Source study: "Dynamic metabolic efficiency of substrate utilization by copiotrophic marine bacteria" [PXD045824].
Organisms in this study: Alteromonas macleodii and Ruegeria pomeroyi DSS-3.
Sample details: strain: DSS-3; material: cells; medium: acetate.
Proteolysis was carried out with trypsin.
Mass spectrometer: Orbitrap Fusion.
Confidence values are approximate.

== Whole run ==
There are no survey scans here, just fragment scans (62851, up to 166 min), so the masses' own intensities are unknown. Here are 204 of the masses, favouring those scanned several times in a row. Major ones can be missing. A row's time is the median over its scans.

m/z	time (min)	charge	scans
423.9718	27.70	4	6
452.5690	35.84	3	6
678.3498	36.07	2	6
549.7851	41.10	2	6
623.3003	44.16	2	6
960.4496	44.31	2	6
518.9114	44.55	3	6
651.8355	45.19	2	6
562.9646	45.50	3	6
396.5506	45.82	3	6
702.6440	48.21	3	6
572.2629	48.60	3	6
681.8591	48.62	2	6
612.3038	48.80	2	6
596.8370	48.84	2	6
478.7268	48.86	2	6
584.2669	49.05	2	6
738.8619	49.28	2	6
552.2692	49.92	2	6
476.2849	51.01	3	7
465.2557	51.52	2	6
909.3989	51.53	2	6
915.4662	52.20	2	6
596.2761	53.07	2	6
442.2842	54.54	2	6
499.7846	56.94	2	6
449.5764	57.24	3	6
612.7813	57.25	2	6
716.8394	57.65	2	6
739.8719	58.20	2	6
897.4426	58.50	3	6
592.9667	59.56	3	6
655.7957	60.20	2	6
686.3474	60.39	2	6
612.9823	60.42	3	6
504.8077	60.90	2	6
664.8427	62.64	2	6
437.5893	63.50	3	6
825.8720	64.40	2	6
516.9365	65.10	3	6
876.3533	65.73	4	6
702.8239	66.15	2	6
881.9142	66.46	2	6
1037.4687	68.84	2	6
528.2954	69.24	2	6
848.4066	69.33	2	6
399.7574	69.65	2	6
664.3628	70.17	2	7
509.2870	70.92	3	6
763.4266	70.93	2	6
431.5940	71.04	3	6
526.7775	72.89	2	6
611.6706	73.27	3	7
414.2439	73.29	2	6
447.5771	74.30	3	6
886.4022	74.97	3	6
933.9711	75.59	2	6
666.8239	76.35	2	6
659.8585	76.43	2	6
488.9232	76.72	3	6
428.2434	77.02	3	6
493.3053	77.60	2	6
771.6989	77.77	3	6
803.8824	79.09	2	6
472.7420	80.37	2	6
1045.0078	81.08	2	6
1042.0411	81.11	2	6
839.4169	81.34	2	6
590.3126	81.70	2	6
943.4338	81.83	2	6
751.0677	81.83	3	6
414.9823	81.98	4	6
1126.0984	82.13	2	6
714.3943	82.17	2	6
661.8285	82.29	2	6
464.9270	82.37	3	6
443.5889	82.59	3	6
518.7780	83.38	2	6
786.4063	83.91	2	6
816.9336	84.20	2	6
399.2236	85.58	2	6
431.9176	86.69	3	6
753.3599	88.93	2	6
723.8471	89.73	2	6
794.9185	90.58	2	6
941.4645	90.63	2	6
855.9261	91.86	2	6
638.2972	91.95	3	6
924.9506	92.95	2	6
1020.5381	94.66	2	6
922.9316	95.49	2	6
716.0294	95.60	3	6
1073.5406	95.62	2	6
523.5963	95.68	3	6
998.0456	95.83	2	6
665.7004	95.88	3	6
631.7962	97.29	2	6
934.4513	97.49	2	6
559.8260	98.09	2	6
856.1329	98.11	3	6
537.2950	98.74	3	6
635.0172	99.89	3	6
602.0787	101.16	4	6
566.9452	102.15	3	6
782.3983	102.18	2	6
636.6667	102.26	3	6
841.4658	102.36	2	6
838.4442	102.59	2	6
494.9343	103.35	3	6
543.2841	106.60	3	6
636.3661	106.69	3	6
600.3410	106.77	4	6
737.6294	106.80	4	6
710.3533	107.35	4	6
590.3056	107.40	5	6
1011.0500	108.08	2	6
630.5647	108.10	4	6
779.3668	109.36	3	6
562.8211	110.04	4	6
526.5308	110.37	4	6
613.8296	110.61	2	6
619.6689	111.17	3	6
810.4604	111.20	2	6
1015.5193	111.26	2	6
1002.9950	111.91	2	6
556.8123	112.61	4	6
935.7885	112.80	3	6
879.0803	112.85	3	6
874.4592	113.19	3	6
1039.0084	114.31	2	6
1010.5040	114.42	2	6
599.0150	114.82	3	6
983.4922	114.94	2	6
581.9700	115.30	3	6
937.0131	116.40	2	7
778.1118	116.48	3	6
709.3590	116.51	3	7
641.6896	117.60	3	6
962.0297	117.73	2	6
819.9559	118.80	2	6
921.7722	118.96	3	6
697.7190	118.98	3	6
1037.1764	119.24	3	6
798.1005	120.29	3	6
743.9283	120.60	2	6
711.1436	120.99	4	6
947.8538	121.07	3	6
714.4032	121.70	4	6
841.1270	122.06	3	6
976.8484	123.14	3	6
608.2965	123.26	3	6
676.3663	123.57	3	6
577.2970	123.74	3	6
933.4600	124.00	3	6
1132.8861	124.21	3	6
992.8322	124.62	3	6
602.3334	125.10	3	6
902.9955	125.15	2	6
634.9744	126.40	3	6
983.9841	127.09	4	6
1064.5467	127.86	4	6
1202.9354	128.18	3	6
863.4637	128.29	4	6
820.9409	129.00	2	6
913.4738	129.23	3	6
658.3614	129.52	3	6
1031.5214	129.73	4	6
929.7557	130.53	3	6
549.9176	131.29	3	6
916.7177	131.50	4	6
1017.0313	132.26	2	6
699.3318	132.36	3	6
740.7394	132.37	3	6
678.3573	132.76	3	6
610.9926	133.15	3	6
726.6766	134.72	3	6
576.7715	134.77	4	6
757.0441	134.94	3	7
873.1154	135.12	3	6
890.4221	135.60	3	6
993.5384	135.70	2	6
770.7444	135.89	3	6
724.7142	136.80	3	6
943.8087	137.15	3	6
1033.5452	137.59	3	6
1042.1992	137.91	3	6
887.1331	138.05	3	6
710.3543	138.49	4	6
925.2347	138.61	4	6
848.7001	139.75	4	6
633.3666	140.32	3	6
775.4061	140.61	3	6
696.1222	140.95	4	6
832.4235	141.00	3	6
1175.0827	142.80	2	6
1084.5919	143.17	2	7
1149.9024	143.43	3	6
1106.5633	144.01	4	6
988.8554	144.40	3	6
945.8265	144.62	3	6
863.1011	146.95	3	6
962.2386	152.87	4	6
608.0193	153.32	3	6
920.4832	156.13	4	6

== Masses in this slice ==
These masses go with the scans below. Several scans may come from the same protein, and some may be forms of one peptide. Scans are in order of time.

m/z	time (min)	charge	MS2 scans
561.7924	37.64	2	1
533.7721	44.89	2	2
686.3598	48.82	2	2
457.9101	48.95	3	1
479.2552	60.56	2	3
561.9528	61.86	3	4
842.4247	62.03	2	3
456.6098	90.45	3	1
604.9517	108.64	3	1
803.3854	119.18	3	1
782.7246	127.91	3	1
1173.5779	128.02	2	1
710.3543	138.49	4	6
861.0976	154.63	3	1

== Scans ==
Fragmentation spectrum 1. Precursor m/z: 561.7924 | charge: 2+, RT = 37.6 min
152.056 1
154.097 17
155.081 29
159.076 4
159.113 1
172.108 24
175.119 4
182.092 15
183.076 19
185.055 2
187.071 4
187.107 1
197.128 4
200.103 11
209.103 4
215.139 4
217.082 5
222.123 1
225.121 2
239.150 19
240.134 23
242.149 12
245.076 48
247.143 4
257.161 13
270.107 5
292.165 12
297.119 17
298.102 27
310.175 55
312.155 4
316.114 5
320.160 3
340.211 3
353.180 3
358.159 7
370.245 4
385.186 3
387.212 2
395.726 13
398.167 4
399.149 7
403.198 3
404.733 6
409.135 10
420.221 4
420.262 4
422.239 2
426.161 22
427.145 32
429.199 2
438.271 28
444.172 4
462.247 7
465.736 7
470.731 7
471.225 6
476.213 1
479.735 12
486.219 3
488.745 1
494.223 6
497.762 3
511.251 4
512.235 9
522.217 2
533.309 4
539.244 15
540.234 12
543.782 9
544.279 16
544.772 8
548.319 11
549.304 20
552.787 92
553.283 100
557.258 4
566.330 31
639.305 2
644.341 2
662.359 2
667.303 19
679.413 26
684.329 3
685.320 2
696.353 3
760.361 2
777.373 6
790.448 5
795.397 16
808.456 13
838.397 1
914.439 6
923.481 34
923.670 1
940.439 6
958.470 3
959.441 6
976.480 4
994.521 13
Best match: QADEIQKYK
Chance of being right: 0.99
Source protein: Glutamine synthetase (glnA, Q5LR37)
Peaks accounted for: 553.283 (prec-NH3^2) | 552.787 (prec-H2O^2) | 310.175 (y2) | 245.076 (DE internal) | 923.481 (y7) | 427.145 (b4-NH3) | 566.330 (y4) | 438.271 (y3) | 298.102 (b3-NH3) | 679.413 (y5) | 172.108 (a2) | 426.161 (b4-H2O) | 549.304 (y4-NH3) | 667.303 (b6-H2O) | 183.076 (b2-NH3) | 297.119 (b3-H2O) | 795.397 (b7-H2O) | 182.092 (b2-H2O) | 539.244 (b5-H2O) | 257.161 (QK internal) | 395.726 (y6-H2O^2) | 808.456 (y6) | 994.521 (y8) | 242.149 (IQ internal) | 292.165 (y2-H2O) | 479.735 (b8-H2O^2) | 540.234 (b5-NH3) | 200.103 (b2) | 548.319 (y4-H2O) | 358.159 (DEI internal) | 462.247 (y7^2) | 404.733 (y6^2) | 959.441 (b8-NH3) | 217.082 (DE-CO internal) | 316.114 (ADE internal) | 790.448 (y6-H2O) | 420.262 (y3-H2O) | 533.309 (IQKY internal) | 159.076 (AD-CO internal) | 370.245 (IQK internal) | 187.071 (AD internal) | 420.221 (QKY internal) | 444.172 (b4) | 557.258 (b5) | 976.480 (b8) | 340.211 (y5^2) | 497.762 (y8^2) | 486.219 (DEIQ internal) | 958.470 (b8-H2O) | 685.320 (b6) | 429.199 (ADEI internal) | 488.745 (b8^2)

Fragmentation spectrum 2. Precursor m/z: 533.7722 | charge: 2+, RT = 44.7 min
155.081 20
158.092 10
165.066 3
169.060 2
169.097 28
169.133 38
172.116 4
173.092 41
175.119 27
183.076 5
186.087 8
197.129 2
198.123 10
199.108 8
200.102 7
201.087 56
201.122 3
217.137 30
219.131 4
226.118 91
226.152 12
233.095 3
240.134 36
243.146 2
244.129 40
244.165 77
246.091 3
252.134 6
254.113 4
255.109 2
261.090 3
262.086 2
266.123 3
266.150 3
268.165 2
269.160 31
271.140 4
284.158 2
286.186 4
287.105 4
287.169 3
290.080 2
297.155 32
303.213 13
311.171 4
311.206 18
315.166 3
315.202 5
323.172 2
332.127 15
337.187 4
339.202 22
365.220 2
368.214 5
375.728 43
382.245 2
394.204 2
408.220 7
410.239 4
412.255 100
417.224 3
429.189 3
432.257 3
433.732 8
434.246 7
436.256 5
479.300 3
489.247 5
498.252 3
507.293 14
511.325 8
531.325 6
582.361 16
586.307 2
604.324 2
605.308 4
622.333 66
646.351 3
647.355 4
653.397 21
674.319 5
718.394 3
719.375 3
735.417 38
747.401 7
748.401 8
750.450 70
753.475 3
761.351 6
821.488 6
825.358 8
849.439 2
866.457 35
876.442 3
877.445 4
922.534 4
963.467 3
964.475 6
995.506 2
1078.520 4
Best match: AEMLSTMKR
Chance of being right: 0.99
Source protein: Glutamine synthetase (glnA, Q5LR37)
Peaks accounted for: 622.333 (y5) | 201.087 (b2) | 173.092 (a2) | 735.417 (y6) | 866.457 (y7) | 175.119 (y1) | 332.127 (b3) | 303.213 (y2) | 158.092 (y1-NH3) | 433.732 (y7^2) | 183.076 (b2-H2O) | 368.214 (y6^2) | 489.247 (y8-H2O^2) | 286.186 (y2-NH3) | 605.308 (y5-NH3) | 498.252 (y8^2) | 417.224 (y3-NH3) | 718.394 (y6-NH3) | 604.324 (y5-H2O) | 849.439 (y7-NH3) | 995.506 (y8)
Probable second peptide in the scan: AATAPAAVPAPK, charge 2, m/z 532.81; its peaks: 244.129 (b3) | 244.165 (y2) | 315.166 (b4) | 315.202 (y3) | 412.255 (y4) | 511.325 (y5) | 582.361 (y6) | 653.397 (y7) | 750.450 (y8) | 821.488 (y9) | 922.534 (y10)

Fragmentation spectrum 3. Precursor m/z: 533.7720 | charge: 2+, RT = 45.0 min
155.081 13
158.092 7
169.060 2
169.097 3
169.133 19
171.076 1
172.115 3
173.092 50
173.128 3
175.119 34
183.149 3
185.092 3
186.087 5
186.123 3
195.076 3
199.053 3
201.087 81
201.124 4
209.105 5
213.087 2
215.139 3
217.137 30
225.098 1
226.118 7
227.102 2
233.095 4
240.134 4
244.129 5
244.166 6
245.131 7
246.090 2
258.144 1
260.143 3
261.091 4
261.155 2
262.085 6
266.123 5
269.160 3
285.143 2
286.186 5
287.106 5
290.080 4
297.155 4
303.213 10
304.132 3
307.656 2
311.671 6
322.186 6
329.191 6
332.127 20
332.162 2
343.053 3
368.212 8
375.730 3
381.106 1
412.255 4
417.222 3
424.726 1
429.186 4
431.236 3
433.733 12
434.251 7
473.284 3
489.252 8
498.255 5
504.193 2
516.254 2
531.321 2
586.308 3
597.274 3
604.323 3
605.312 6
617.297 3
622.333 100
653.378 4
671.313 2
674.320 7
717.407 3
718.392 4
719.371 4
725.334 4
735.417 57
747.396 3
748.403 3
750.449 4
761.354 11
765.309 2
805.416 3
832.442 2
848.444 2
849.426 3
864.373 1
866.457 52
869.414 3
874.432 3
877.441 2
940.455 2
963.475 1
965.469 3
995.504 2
Same precursor as scan 2 and at about the same time. Shared peaks include scan 2's y2, y5, y6, y6^2, y7, y7^2, y8 and y8^2.
Best match: AEMLSTMKR
Chance of being right: 0.99
Source protein: Glutamine synthetase (glnA, Q5LR37)
Peaks accounted for: 622.333 (y5) | 201.087 (b2) | 735.417 (y6) | 866.457 (y7) | 173.092 (a2) | 175.119 (y1) | 217.137 (ML-CO internal) | 332.127 (b3) | 433.733 (y7^2) | 303.213 (y2) | 489.252 (y8-H2O^2) | 368.212 (y6^2) | 434.251 (y3) | 158.092 (y1-NH3) | 245.131 (ML internal) | 311.671 (y5^2) | 605.312 (y5-NH3) | 498.255 (y8^2) | 286.186 (y2-NH3) | 718.392 (y6-NH3) | 233.095 (TM internal) | 261.091 (EM internal) | 201.124 (LS internal) | 604.323 (y5-H2O) | 849.426 (y7-NH3) | 717.407 (y6-H2O) | 173.128 (LS-CO internal) | 260.143 (MK internal) | 304.132 (a3) | 995.504 (y8) | 848.444 (y7-H2O) | 332.162 (MLS internal) | 424.726 (y7-H2O^2)

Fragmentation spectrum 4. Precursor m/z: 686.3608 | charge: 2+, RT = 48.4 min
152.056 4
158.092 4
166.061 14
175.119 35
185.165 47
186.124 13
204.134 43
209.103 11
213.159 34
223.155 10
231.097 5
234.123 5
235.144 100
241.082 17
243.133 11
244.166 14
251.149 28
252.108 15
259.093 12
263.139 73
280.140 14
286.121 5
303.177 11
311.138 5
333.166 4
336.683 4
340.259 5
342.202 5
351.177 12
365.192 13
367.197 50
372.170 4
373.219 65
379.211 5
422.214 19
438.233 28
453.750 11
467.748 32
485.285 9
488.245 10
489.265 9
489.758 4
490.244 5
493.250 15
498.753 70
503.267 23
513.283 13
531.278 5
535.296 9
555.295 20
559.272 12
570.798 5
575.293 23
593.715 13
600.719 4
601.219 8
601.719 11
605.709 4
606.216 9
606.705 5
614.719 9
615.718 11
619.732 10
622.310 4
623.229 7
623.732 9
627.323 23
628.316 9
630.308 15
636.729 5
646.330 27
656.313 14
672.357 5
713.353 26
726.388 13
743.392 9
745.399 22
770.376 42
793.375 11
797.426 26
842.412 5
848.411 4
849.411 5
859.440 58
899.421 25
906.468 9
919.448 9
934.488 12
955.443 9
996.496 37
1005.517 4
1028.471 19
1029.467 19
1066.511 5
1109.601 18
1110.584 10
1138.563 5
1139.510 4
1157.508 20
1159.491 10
Best match: YVIHNVAHAYGK
Chance of being right: 0.99
Source protein: Glutamine synthetase (glnA, Q5LR37)
Peaks accounted for: 235.144 (a2) | 263.139 (b2) | 498.753 (y9^2) | 859.440 (y8) | 367.197 (y3) | 204.134 (y2) | 996.496 (y9) | 467.748 (b8^2) | 251.149 (IH internal) | 438.233 (y4) | 646.330 (y6) | 797.426 (b7) | 627.323 (b5) | 503.267 (b9^2) | 575.293 (y5) | 745.399 (y7) | 555.295 (y10^2) | 422.214 (HNVA internal) | 252.108 (HN internal) | 280.140 (AHA internal) | 186.124 (y2-H2O) | 513.283 (b4) | 726.388 (b6) | 365.192 (IHN internal) | 934.488 (b8) | 351.177 (HNV internal) | 209.103 (AH internal) | 223.155 (IH-CO internal) | 485.285 (a4) | 490.244 (y9-NH3^2) | 379.211 (VAHA internal) | 842.412 (y8-NH3) | 1005.517 (b9)
Probable second peptide in the scan: VLEEEGPQDPTR, charge 2, m/z 685.33; its peaks: 175.119 (y1) | 213.159 (b2) | 342.202 (b3) | 373.219 (y3) | 488.245 (y4) | 713.353 (y6) | 770.376 (y7) | 899.421 (y8) | 1157.508 (y10)

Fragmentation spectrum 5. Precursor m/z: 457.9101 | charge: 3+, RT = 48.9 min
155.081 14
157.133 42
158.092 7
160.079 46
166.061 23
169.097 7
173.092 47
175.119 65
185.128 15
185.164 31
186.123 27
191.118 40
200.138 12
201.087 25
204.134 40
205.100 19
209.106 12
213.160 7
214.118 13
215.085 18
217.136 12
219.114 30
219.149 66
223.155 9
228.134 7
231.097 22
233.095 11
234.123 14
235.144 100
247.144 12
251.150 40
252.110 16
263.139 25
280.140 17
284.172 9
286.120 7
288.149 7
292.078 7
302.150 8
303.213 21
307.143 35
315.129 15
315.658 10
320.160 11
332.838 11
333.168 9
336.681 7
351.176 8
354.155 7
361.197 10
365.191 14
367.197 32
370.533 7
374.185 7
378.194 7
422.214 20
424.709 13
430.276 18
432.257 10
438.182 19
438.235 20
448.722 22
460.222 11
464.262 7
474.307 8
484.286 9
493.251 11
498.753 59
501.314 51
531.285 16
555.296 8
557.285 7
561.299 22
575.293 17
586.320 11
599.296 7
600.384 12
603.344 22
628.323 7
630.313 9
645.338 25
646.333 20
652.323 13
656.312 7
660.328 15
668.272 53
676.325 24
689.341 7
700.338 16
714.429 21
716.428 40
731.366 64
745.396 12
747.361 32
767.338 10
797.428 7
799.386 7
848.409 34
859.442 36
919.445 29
Same neutral mass as scan 4, in a different charge state. Recurring here: scan 4's y3, y4, y5, y6, y7, y8, y9^2 and y10^2.
Best match: YVIHNVAHAYGK
Chance of being right: 0.99
Source protein: Glutamine synthetase (glnA, Q5LR37)
Peaks accounted for: 235.144 (a2) | 498.753 (y9^2) | 204.134 (y2) | 859.442 (y8) | 367.197 (y3) | 186.123 (y2-H2O) | 263.139 (b2) | 646.333 (y6) | 438.235 (y4) | 575.293 (y5) | 745.396 (y7) | 332.838 (y9^3) | 555.296 (y10^2) | 370.533 (y10^3) | 288.149 (y5^2) | 797.428 (b7)
Probable second peptide in the scan: MTAFATADEEKR, charge 3, m/z 457.22; its peaks: 175.119 (y1) | 233.095 (b2) | 303.213 (y2) | 432.257 (y3) | 561.299 (y4) | 676.325 (y5) | 747.361 (y6) | 848.409 (y7) | 919.445 (y8)

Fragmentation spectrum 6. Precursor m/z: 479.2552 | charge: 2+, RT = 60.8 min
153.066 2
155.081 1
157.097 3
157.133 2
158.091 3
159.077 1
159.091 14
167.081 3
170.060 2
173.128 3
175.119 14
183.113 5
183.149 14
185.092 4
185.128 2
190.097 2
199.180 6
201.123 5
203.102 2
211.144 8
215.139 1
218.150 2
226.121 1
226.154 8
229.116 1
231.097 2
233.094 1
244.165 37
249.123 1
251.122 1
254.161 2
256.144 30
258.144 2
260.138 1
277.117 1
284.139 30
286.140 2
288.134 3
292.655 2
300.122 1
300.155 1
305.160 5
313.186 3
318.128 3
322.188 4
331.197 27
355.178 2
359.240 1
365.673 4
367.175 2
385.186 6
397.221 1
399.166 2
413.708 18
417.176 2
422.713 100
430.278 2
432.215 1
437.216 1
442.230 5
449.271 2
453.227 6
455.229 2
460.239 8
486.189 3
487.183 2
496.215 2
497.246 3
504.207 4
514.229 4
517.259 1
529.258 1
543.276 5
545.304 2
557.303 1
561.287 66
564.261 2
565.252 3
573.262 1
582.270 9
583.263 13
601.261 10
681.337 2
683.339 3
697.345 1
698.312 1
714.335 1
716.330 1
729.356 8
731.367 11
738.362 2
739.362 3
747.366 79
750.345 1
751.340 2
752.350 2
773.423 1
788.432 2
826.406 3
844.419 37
Best match: IPWTESPK
Chance of being right: 0.99
Source protein: Glutamine synthetase (glnA, Q5LR37)
Peaks accounted for: 422.713 (y7^2) | 747.366 (y6) | 561.287 (y5) | 844.419 (y7) | 244.165 (y2) | 284.139 (PW internal) | 256.144 (PW-CO internal) | 331.197 (y3) | 413.708 (y7-H2O^2) | 183.149 (a2) | 159.091 (immonium W) | 601.261 (PWTES internal) | 226.154 (y2-H2O) | 460.239 (y4) | 211.144 (b2) | 729.356 (y6-H2O) | 385.186 (PWT internal) | 543.276 (y5-H2O) | 442.230 (y4-H2O) | 365.673 (y6-NH3^2) | 185.092 (SP internal) | 514.229 (PWTE internal) | 504.207 (WTES internal) | 313.186 (y3-H2O) | 288.134 (WT internal) | 318.128 (TES internal) | 826.406 (y7-H2O) | 167.081 (SP-H2O internal) | 157.097 (SP-CO internal) | 367.175 (PWT-H2O internal) | 399.166 (WTE-H2O internal) | 231.097 (TE internal) | 417.176 (WTE internal) | 203.102 (TE-CO internal) | 260.138 (WT-CO internal) | 698.312 (PWTESP internal) | 397.221 (b3)

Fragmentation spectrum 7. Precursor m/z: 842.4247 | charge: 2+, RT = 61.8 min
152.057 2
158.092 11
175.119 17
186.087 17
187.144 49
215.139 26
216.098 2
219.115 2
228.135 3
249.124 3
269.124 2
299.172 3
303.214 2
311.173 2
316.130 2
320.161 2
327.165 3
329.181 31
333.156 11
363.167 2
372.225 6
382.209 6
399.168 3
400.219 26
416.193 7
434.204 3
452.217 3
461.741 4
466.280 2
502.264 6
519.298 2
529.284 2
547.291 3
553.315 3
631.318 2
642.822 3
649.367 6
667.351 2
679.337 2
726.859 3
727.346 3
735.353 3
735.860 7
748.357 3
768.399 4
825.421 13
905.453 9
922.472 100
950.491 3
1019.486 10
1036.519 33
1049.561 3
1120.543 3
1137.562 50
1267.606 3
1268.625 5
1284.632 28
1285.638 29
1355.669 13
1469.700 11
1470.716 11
Best match: TLNAFTNPGTNSYKR
Chance of being right: 0.99
Source protein: Glutamine synthetase (glnA, Q5LR37)
Peaks accounted for: 922.472 (y8) | 1137.562 (y10) | 187.144 (a2) | 1036.519 (y9) | 329.181 (b3) | 1285.638 (y11 M+1) | 1284.632 (y11) | 400.219 (b4) | 215.139 (b2) | 186.087 (NA internal) | 175.119 (y1) | 825.421 (y7) | 1355.669 (y12) | 333.156 (NAF internal) | 1470.716 (y13 M+1) | 158.092 (y1-NH3) | 1469.700 (y13) | 1019.486 (y9-NH3) | 905.453 (y8-NH3) | 382.209 (b4-H2O) | 372.225 (a4) | 461.741 (y8^2) | 768.399 (y6) | 1267.606 (y11-NH3) | 434.204 (NAFT internal) | 249.124 (FT internal) | 735.353 (y13^2) | 228.135 (LN internal) | 299.172 (LNA internal) | 642.822 (y11^2) | 1120.543 (y10-NH3) | 547.291 (b5) | 553.315 (y4) | 667.351 (y5) | 303.214 (y2) | 269.124 (NPG internal) | 320.161 (AFT internal) | 466.280 (y3) | 311.173 (b3-H2O) | 219.115 (AF internal) | 363.167 (FTN internal) | 216.098 (TN internal)

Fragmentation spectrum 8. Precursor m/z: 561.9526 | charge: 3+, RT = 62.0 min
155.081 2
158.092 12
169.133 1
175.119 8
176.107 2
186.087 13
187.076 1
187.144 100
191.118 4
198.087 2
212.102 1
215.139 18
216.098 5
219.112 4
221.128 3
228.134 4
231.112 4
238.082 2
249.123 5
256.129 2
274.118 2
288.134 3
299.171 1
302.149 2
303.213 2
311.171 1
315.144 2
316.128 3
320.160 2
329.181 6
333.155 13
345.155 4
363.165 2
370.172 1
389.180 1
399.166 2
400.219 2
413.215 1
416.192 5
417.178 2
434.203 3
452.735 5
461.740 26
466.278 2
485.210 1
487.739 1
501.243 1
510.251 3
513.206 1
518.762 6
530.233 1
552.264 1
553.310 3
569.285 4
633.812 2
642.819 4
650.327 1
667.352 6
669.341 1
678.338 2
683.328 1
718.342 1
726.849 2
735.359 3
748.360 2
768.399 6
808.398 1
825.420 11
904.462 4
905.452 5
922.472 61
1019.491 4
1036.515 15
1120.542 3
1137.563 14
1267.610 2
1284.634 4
Same neutral mass as scan 7, at another charge and at about the same time. Recurring here: scan 7's y7, y8, y8^2, y9, y10, y11, y11^2 and y13^2.
Best match: TLNAFTNPGTNSYKR
Chance of being right: 0.99
Source protein: Glutamine synthetase (glnA, Q5LR37)
Peaks accounted for: 187.144 (a2) | 922.472 (y8) | 461.740 (y8^2) | 215.139 (b2) | 1036.515 (y9) | 1137.563 (y10) | 333.155 (NAF internal) | 186.087 (NA internal) | 158.092 (y1-NH3) | 825.420 (y7) | 175.119 (y1) | 768.399 (y6) | 667.352 (y5) | 518.762 (y9^2) | 329.181 (b3) | 905.452 (y8-NH3) | 452.735 (y8-H2O^2) | 216.098 (TN internal) | 249.123 (FT internal) | 642.819 (y11^2) | 191.118 (AF-CO internal) | 1284.634 (y11) | 1019.491 (y9-NH3) | 569.285 (y10^2) | 219.112 (AF internal) | 904.462 (y8-H2O) | 231.112 (FT-H2O internal) | 228.134 (LN internal) | 345.155 (FTN-H2O internal) | 434.203 (NAFT internal) | 1120.542 (y10-NH3) | 553.310 (y4) | 221.128 (FT-CO internal) | 735.359 (y13^2) | 510.251 (y9-NH3^2) | 726.849 (y13-NH3^2) | 678.338 (y12^2) | 320.160 (AFT internal) | 302.149 (AFT-H2O internal) | 400.219 (b4) | 363.165 (FTN internal) | 466.278 (y3) | 303.213 (y2) | 155.081 (PG internal) | 633.812 (y11-H2O^2) | 256.129 (PGT internal) | 198.087 (TN-H2O internal) | 1267.610 (y11-NH3) | 808.398 (y7-NH3) | 413.215 (y7^2) | 299.171 (LNA internal) | 370.172 (TNPG internal) | 650.327 (y5-NH3) | 212.102 (NP internal) | 311.171 (b3-H2O)

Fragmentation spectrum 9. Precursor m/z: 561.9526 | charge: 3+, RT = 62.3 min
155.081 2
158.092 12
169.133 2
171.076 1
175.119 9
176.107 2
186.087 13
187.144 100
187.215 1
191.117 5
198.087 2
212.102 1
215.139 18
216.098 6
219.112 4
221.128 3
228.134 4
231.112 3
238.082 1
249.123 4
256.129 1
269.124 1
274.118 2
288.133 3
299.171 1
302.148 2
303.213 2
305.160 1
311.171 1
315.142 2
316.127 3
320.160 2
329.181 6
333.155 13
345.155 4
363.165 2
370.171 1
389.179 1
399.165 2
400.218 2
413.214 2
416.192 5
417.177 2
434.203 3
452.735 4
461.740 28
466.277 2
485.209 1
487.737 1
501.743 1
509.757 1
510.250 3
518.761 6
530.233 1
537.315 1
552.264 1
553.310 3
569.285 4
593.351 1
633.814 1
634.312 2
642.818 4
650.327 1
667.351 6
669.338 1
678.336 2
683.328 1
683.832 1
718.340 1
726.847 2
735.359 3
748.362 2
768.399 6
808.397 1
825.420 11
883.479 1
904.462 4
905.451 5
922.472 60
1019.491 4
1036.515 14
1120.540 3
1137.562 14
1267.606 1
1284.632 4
Same precursor as scan 8 and at about the same time. Shared peaks include scan 8's y9, y9^2, y10, y10^2, y11, y11^2, y12^2 and y13^2.
Best match: TLNAFTNPGTNSYKR
Chance of being right: 0.99
Source protein: Glutamine synthetase (glnA, Q5LR37)
Peaks accounted for: 187.144 (a2) | 922.472 (y8) | 461.740 (y8^2) | 215.139 (b2) | 1137.562 (y10) | 1036.515 (y9) | 186.087 (NA internal) | 333.155 (NAF internal) | 158.092 (y1-NH3) | 825.420 (y7) | 175.119 (y1) | 518.761 (y9^2) | 768.399 (y6) | 667.351 (y5) | 329.181 (b3) | 216.098 (TN internal) | 905.451 (y8-NH3) | 191.117 (AF-CO internal) | 452.735 (y8-H2O^2) | 249.123 (FT internal) | 642.818 (y11^2) | 1284.632 (y11) | 904.462 (y8-H2O) | 219.112 (AF internal) | 1019.491 (y9-NH3) | 569.285 (y10^2) | 228.134 (LN internal) | 345.155 (FTN-H2O internal) | 231.112 (FT-H2O internal) | 553.310 (y4) | 735.359 (y13^2) | 1120.540 (y10-NH3) | 510.250 (y9-NH3^2) | 434.203 (NAFT internal) | 221.128 (FT-CO internal) | 726.847 (y13-NH3^2) | 400.218 (b4) | 678.336 (y12^2) | 363.165 (FTN internal) | 466.277 (y3) | 320.160 (AFT internal) | 155.081 (PG internal) | 302.148 (AFT-H2O internal) | 303.213 (y2) | 413.214 (y7^2) | 198.087 (TN-H2O internal) | 634.312 (y11-NH3^2) | 808.397 (y7-NH3) | 633.814 (y11-H2O^2) | 370.171 (TNPG internal) | 256.129 (PGT internal) | 650.327 (y5-NH3) | 299.171 (LNA internal) | 669.338 (y12-H2O^2) | 509.757 (y9-H2O^2) | 1267.606 (y11-NH3) | 212.102 (NP internal) | 269.124 (NPG internal) | 311.171 (b3-H2O)

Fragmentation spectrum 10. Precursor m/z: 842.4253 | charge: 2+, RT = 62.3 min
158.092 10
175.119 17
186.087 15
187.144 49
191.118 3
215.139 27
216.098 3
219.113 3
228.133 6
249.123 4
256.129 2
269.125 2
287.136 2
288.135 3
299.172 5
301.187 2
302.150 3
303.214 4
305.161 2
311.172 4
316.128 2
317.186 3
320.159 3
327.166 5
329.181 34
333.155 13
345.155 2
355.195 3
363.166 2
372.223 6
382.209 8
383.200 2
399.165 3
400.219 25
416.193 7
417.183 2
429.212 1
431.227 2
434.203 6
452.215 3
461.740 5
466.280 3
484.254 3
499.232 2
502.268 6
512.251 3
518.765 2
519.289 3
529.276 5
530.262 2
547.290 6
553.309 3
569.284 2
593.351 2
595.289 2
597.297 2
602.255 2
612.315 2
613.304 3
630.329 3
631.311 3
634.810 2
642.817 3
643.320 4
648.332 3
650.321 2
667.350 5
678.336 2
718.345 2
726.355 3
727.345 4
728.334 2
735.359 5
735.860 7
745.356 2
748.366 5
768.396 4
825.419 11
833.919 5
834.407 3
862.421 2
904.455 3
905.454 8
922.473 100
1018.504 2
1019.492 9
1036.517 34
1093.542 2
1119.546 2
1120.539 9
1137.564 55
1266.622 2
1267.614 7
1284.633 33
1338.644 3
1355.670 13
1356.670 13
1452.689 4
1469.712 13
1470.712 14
The same neutral mass as scan 8, at another charge and at about the same time. The peaks in common include that scan's y9, y9^2, y10, y10^2, y11, y11^2, y12^2 and y13^2.
Best match: TLNAFTNPGTNSYKR
Chance of being right: 0.99
Source protein: Glutamine synthetase (glnA, Q5LR37)
Peaks accounted for: 922.473 (y8) | 1137.564 (y10) | 187.144 (a2) | 1036.517 (y9) | 329.181 (b3) | 1284.633 (y11) | 215.139 (b2) | 400.219 (b4) | 175.119 (y1) | 186.087 (NA internal) | 1470.712 (y13 M+1) | 1356.670 (y12 M+1) | 333.155 (NAF internal) | 1469.712 (y13) | 1355.670 (y12) | 825.419 (y7) | 158.092 (y1-NH3) | 1120.539 (y10-NH3) | 1019.492 (y9-NH3) | 905.454 (y8-NH3) | 382.209 (b4-H2O) | 735.860 (y13^2 M+1) | 1267.614 (y11-NH3) | 434.203 (NAFT internal) | 228.133 (LN internal) | 372.223 (a4) | 547.290 (b5) | 461.740 (y8^2) | 529.276 (b5-H2O) | 735.359 (y13^2) | 833.919 (prec-NH3^2) | 667.350 (y5) | 299.172 (LNA internal) | 249.123 (FT internal) | 303.214 (y2) | 643.320 (y11^2 M+1) | 1452.689 (y13-NH3) | 768.396 (y6) | 311.172 (b3-H2O) | 553.309 (y4) | 320.159 (AFT internal) | 630.329 (b6-H2O) | 466.280 (y3) | 519.289 (a5) | 904.455 (y8-H2O) | 642.817 (y11^2) | 216.098 (TN internal) | 219.113 (AF internal) | 726.355 (y13-H2O^2) | 302.150 (AFT-H2O internal) | 648.332 (b6) | 631.311 (b6-NH3) | 1338.644 (y12-NH3) | 191.118 (AF-CO internal) | 345.155 (FTN-H2O internal) | 530.262 (b5-NH3) | 678.336 (y12^2) | 363.166 (FTN internal) | 569.284 (y10^2) | 269.125 (NPG internal) | 518.765 (y9^2) | 1119.546 (y10-H2O) | 301.187 (a3) | 1266.622 (y11-H2O) | 745.356 (b7-NH3) | 650.321 (y5-NH3) | 1018.504 (y9-H2O) | 256.129 (PGT internal)

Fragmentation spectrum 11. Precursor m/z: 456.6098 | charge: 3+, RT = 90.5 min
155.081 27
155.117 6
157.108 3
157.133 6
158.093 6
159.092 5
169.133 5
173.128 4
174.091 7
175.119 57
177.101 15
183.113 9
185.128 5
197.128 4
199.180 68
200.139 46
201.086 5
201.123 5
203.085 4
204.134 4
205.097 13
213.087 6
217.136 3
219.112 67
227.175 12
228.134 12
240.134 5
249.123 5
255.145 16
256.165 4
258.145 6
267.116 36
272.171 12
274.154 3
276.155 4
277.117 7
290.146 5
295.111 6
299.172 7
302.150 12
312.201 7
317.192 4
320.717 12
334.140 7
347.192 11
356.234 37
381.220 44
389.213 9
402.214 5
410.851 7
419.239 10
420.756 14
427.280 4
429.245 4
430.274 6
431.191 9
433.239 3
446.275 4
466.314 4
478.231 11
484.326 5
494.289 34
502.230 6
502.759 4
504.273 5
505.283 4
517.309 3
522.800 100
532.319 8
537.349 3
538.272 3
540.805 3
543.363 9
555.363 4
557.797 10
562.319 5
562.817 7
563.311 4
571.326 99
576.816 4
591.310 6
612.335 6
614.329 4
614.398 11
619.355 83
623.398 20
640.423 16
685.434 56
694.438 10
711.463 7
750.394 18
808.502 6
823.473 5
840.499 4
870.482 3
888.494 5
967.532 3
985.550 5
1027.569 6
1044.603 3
Best match: no confident match

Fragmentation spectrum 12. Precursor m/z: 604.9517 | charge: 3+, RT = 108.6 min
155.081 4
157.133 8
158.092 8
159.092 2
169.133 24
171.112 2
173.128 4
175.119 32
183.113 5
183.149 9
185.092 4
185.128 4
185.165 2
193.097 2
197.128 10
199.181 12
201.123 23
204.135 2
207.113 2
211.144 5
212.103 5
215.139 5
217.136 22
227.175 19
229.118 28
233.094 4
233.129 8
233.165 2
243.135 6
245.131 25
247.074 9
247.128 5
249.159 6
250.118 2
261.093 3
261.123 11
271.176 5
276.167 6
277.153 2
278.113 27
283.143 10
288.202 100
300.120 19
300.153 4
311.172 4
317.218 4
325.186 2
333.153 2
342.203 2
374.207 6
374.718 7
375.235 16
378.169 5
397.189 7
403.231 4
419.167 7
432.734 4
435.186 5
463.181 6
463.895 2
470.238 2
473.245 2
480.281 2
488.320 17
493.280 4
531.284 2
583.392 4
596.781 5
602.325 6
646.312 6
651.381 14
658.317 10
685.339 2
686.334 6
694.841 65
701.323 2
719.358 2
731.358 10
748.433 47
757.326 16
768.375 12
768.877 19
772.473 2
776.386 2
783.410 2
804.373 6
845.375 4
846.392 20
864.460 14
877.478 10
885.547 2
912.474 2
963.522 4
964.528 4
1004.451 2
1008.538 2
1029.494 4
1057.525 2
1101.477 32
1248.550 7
Best match: not identified

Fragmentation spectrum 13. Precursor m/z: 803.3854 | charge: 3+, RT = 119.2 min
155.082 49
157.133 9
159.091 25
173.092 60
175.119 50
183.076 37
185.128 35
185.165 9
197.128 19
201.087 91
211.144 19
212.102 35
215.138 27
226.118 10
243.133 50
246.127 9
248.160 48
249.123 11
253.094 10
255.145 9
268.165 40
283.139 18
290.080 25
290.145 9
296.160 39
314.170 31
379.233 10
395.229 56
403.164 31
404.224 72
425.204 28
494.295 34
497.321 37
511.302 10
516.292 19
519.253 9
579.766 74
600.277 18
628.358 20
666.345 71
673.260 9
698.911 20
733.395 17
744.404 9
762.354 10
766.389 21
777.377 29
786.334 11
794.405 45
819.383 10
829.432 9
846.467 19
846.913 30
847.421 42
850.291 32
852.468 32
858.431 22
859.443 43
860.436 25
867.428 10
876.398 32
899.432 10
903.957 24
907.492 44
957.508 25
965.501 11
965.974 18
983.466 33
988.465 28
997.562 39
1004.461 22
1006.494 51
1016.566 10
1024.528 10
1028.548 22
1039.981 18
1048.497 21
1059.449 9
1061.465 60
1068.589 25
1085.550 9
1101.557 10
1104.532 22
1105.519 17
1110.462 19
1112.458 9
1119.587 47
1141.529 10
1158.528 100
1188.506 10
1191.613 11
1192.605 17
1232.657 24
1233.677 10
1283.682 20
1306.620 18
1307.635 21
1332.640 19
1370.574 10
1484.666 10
Best match: EALEC(cam)LASDHDFLLQGDVFTK
Chance of being right: 0.99
Source protein: Glutamine synthetase (glnA, Q5LR37)
Peaks accounted for: 201.087 (b2) | 666.345 (y6) | 173.092 (a2) | 395.229 (y3) | 248.160 (y2) | 794.405 (y7) | 907.492 (y8) | 847.421 (y15^2 M+1) | 296.160 (b3-H2O) | 183.076 (b2-H2O) | 494.295 (y4) | 983.466 (y17^2) | 403.164 (LEC(cam) internal) | 314.170 (b3) | 846.913 (y15^2) | 777.377 (y7-NH3) | 425.204 (b4-H2O) | 1104.532 (y19^2) | 1370.574 (b12-H2O)

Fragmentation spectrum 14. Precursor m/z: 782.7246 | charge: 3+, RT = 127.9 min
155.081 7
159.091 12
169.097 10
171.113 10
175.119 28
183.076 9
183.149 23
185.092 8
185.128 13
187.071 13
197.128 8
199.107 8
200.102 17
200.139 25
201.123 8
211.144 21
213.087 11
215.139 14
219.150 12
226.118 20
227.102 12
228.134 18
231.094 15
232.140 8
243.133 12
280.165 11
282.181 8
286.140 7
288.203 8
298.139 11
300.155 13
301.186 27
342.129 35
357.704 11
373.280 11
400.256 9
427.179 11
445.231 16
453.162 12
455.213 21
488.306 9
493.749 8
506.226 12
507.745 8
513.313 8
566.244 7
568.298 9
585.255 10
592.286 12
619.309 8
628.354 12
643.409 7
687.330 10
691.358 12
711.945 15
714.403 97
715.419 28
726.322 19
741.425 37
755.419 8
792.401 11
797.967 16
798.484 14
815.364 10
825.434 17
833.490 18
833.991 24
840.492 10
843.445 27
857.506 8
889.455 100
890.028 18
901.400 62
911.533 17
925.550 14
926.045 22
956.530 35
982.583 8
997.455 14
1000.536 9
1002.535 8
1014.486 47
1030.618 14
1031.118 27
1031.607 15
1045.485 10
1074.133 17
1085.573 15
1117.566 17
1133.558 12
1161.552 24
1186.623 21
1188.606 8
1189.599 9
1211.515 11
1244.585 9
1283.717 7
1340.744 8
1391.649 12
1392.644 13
Best match: NLYDLPAEELADIPTVC(cam)GSLR
Chance of being right: 0.99
Source protein: Glutamine synthetase (glnA, Q5LR37)
Peaks accounted for: 889.455 (y8) | 175.119 (y1) | 200.139 (a2) | 228.134 (b2) | 1117.566 (y10) | 445.231 (y8^2) | 592.286 (y5) | 691.358 (y6) | 506.226 (b4) | 792.401 (y7) | 1045.485 (b9) | 1189.599 (y11 M+1) | 1002.535 (y9) | 1188.606 (y11) | 288.203 (y2) | 619.309 (b5)
Probable second peptide in the scan: WVDPEPDGSLDPQAVLDAIGPR, charge 3, m/z 783.06; its peaks: 513.313 (y5) | 741.425 (y7) | 840.492 (y8) | 911.533 (y9) | 1211.515 (b11)

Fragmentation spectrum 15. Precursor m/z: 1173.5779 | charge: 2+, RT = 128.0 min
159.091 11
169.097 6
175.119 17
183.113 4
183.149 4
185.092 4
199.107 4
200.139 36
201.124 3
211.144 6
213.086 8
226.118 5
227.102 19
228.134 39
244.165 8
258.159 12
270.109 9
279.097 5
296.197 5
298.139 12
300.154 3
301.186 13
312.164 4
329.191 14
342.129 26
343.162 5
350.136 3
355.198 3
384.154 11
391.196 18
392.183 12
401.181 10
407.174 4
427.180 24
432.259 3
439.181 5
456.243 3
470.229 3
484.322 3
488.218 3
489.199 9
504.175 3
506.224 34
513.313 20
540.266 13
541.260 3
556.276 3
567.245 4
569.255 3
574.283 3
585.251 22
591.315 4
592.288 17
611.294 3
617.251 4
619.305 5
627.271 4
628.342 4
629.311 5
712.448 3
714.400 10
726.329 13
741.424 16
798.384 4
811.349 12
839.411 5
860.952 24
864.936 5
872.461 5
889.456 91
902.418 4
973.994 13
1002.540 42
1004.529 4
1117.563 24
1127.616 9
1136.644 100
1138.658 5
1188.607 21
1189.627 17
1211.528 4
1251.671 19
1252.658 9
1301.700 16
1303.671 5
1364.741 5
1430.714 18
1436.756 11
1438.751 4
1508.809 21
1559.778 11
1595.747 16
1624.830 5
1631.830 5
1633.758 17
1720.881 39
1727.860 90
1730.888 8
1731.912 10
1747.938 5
The same neutral mass as scan 14, at another charge and at about the same time. The peaks in common include that scan's b4, b5, y1, y5, y8, y9, y10 and y11.
Best match: NLYDLPAEELADIPTVC(cam)GSLR
Chance of being right: 0.90
Source protein: Glutamine synthetase (glnA, Q5LR37)
Peaks accounted for: 889.456 (y8) | 1727.860 (y16) | 1002.540 (y9) | 228.134 (b2) | 200.139 (a2) | 506.224 (b4) | 1117.563 (y10) | 427.180 (PAEE internal) | 1188.607 (y11) | 391.196 (b3) | 1430.714 (y13) | 592.288 (y5) | 175.119 (y1) | 1301.700 (y12) | 540.266 (PAEEL internal) | 298.139 (PAE internal) | 392.183 (LYD internal) | 1559.778 (y14) | 489.199 (b4-NH3) | 619.305 (b5) | 591.315 (a5) | 432.259 (y4) | 574.283 (y5-H2O) | 300.154 (LAD internal) | 488.218 (b4-H2O)
Probable second peptide in the scan: WVDPEPDGSLDPQAVLDAIGPR, charge 2, m/z 1174.08; its peaks: 329.191 (y3) | 401.181 (b3) | 513.313 (y5) | 628.342 (y6) | 741.424 (y7) | 1136.644 (y11) | 1251.671 (y12) | 1508.809 (y15) | 1720.881 (y17)

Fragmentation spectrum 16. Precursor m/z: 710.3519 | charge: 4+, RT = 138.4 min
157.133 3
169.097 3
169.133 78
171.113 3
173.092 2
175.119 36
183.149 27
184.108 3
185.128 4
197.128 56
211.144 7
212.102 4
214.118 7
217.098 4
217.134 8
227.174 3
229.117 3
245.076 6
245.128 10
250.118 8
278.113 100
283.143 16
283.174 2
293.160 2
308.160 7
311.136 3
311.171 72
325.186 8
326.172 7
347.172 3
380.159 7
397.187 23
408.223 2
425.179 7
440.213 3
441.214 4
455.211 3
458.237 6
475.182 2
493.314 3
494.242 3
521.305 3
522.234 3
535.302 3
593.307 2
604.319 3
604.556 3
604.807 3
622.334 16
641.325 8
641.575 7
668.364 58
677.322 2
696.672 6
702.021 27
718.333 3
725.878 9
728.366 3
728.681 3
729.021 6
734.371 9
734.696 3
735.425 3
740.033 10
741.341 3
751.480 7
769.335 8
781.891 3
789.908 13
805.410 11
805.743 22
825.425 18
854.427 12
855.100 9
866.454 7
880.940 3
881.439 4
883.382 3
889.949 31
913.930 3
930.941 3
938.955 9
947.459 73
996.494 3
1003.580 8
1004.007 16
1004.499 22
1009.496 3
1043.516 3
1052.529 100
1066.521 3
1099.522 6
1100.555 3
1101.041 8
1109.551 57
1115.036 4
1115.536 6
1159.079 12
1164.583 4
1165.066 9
Compared with scan 2, the neutral mass is about 1771.85 Da heavier. Shared peaks include scan 2's y1, y5 and y7.
Best match: GGYFPVNPIDEAQDLRAEMLSTMKR
Chance of being right: 0.99
Source protein: Glutamine synthetase (glnA, Q5LR37)
Peaks accounted for: 278.113 (b3) | 1052.529 (y18^2) | 169.133 (PV-CO internal) | 947.459 (y16^2) | 311.171 (PVN internal) | 668.364 (y11^2) | 1109.551 (y19^2) | 197.128 (PV internal) | 175.119 (y1) | 889.949 (y15^2) | 183.149 (PI-CO internal) | 702.021 (y18^3) | 397.187 (a4) | 805.743 (y21^3 M+1) | 825.425 (y14^2) | 622.334 (y5) | 1004.007 (y17^2) | 789.908 (y13^2) | 854.427 (y22^3) | 1159.079 (y20^2) | 805.410 (y21^3) | 245.128 (FP internal) | 740.033 (y19^3) | 725.878 (y12^2) | 938.955 (y16-NH3^2) | 1101.041 (y19-NH3^2) | 325.186 (NPI internal) | 217.134 (FP-CO internal) | 250.118 (a3) | 211.144 (PI internal) | 425.179 (b4) | 214.118 (VN internal) | 326.172 (PID internal) | 866.454 (y7) | 458.237 (FPVN internal) | 245.076 (DE internal) | 881.439 (y15-NH3^2) | 212.102 (NP internal) | 455.211 (PIDE internal) | 604.319 (y5-H2O) | 535.302 (y4) | 522.234 (b5) | 184.108 (NP-CO internal) | 1100.555 (y19-H2O^2) | 521.305 (PVNPI internal) | 494.242 (a5) | 880.940 (y15-H2O^2) | 440.213 (NPID internal) | 229.117 (ID internal) | 913.930 (b17-NH3^2) | 1043.516 (y18-H2O^2) | 408.223 (PVNP internal)

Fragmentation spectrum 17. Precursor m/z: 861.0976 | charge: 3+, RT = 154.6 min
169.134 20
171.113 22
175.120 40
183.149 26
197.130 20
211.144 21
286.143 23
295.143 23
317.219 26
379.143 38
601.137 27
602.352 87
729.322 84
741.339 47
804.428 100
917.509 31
Best match: FPDPSANPYLC(cam)FAALLMAGLDGIK
Chance of being right: 0.60
Source protein: Glutamine synthetase (glnA, Q5LR37), if the peptide is right
Peaks accounted for: 804.428 (y8) | 602.352 (y6) | 729.322 (b7) | 379.143 (C(cam)FA internal) | 917.509 (y9) | 317.219 (y3) | 171.113 (GL internal)

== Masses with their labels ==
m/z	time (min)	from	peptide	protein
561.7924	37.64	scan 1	QADEIQKYK	glnA
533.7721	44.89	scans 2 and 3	AEMLSTMKR	glnA
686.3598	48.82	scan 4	YVIHNVAHAYGK	glnA
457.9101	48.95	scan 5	YVIHNVAHAYGK	glnA
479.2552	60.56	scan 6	IPWTESPK	glnA
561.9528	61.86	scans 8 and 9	TLNAFTNPGTNSYKR	glnA
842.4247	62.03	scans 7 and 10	TLNAFTNPGTNSYKR	glnA
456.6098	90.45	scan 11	unknown	-
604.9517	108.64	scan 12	unknown	-
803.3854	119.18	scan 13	EALEC(cam)LASDHDFLLQGDVFTK	glnA
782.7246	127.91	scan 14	NLYDLPAEELADIPTVC(cam)GSLR	glnA
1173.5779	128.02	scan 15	NLYDLPAEELADIPTVC(cam)GSLR	glnA
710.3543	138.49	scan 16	GGYFPVNPIDEAQDLRAEMLSTMKR	glnA
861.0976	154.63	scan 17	FPDPSANPYLC(cam)FAALLMAGLDGIK (uncertain)	glnA, if the peptide is right

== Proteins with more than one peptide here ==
- Scans 1, 2, 3, 4, 5, 6, 7, 8, 9, 10, 13, 14, 15 and 16: 8 peptides of Glutamine synthetase (glnA, Q5LR37). These scans cover residues 178-202, 231-251, 307-321, 345-352 and 395-436 of its 468 residues. Scan 17 may belong here too.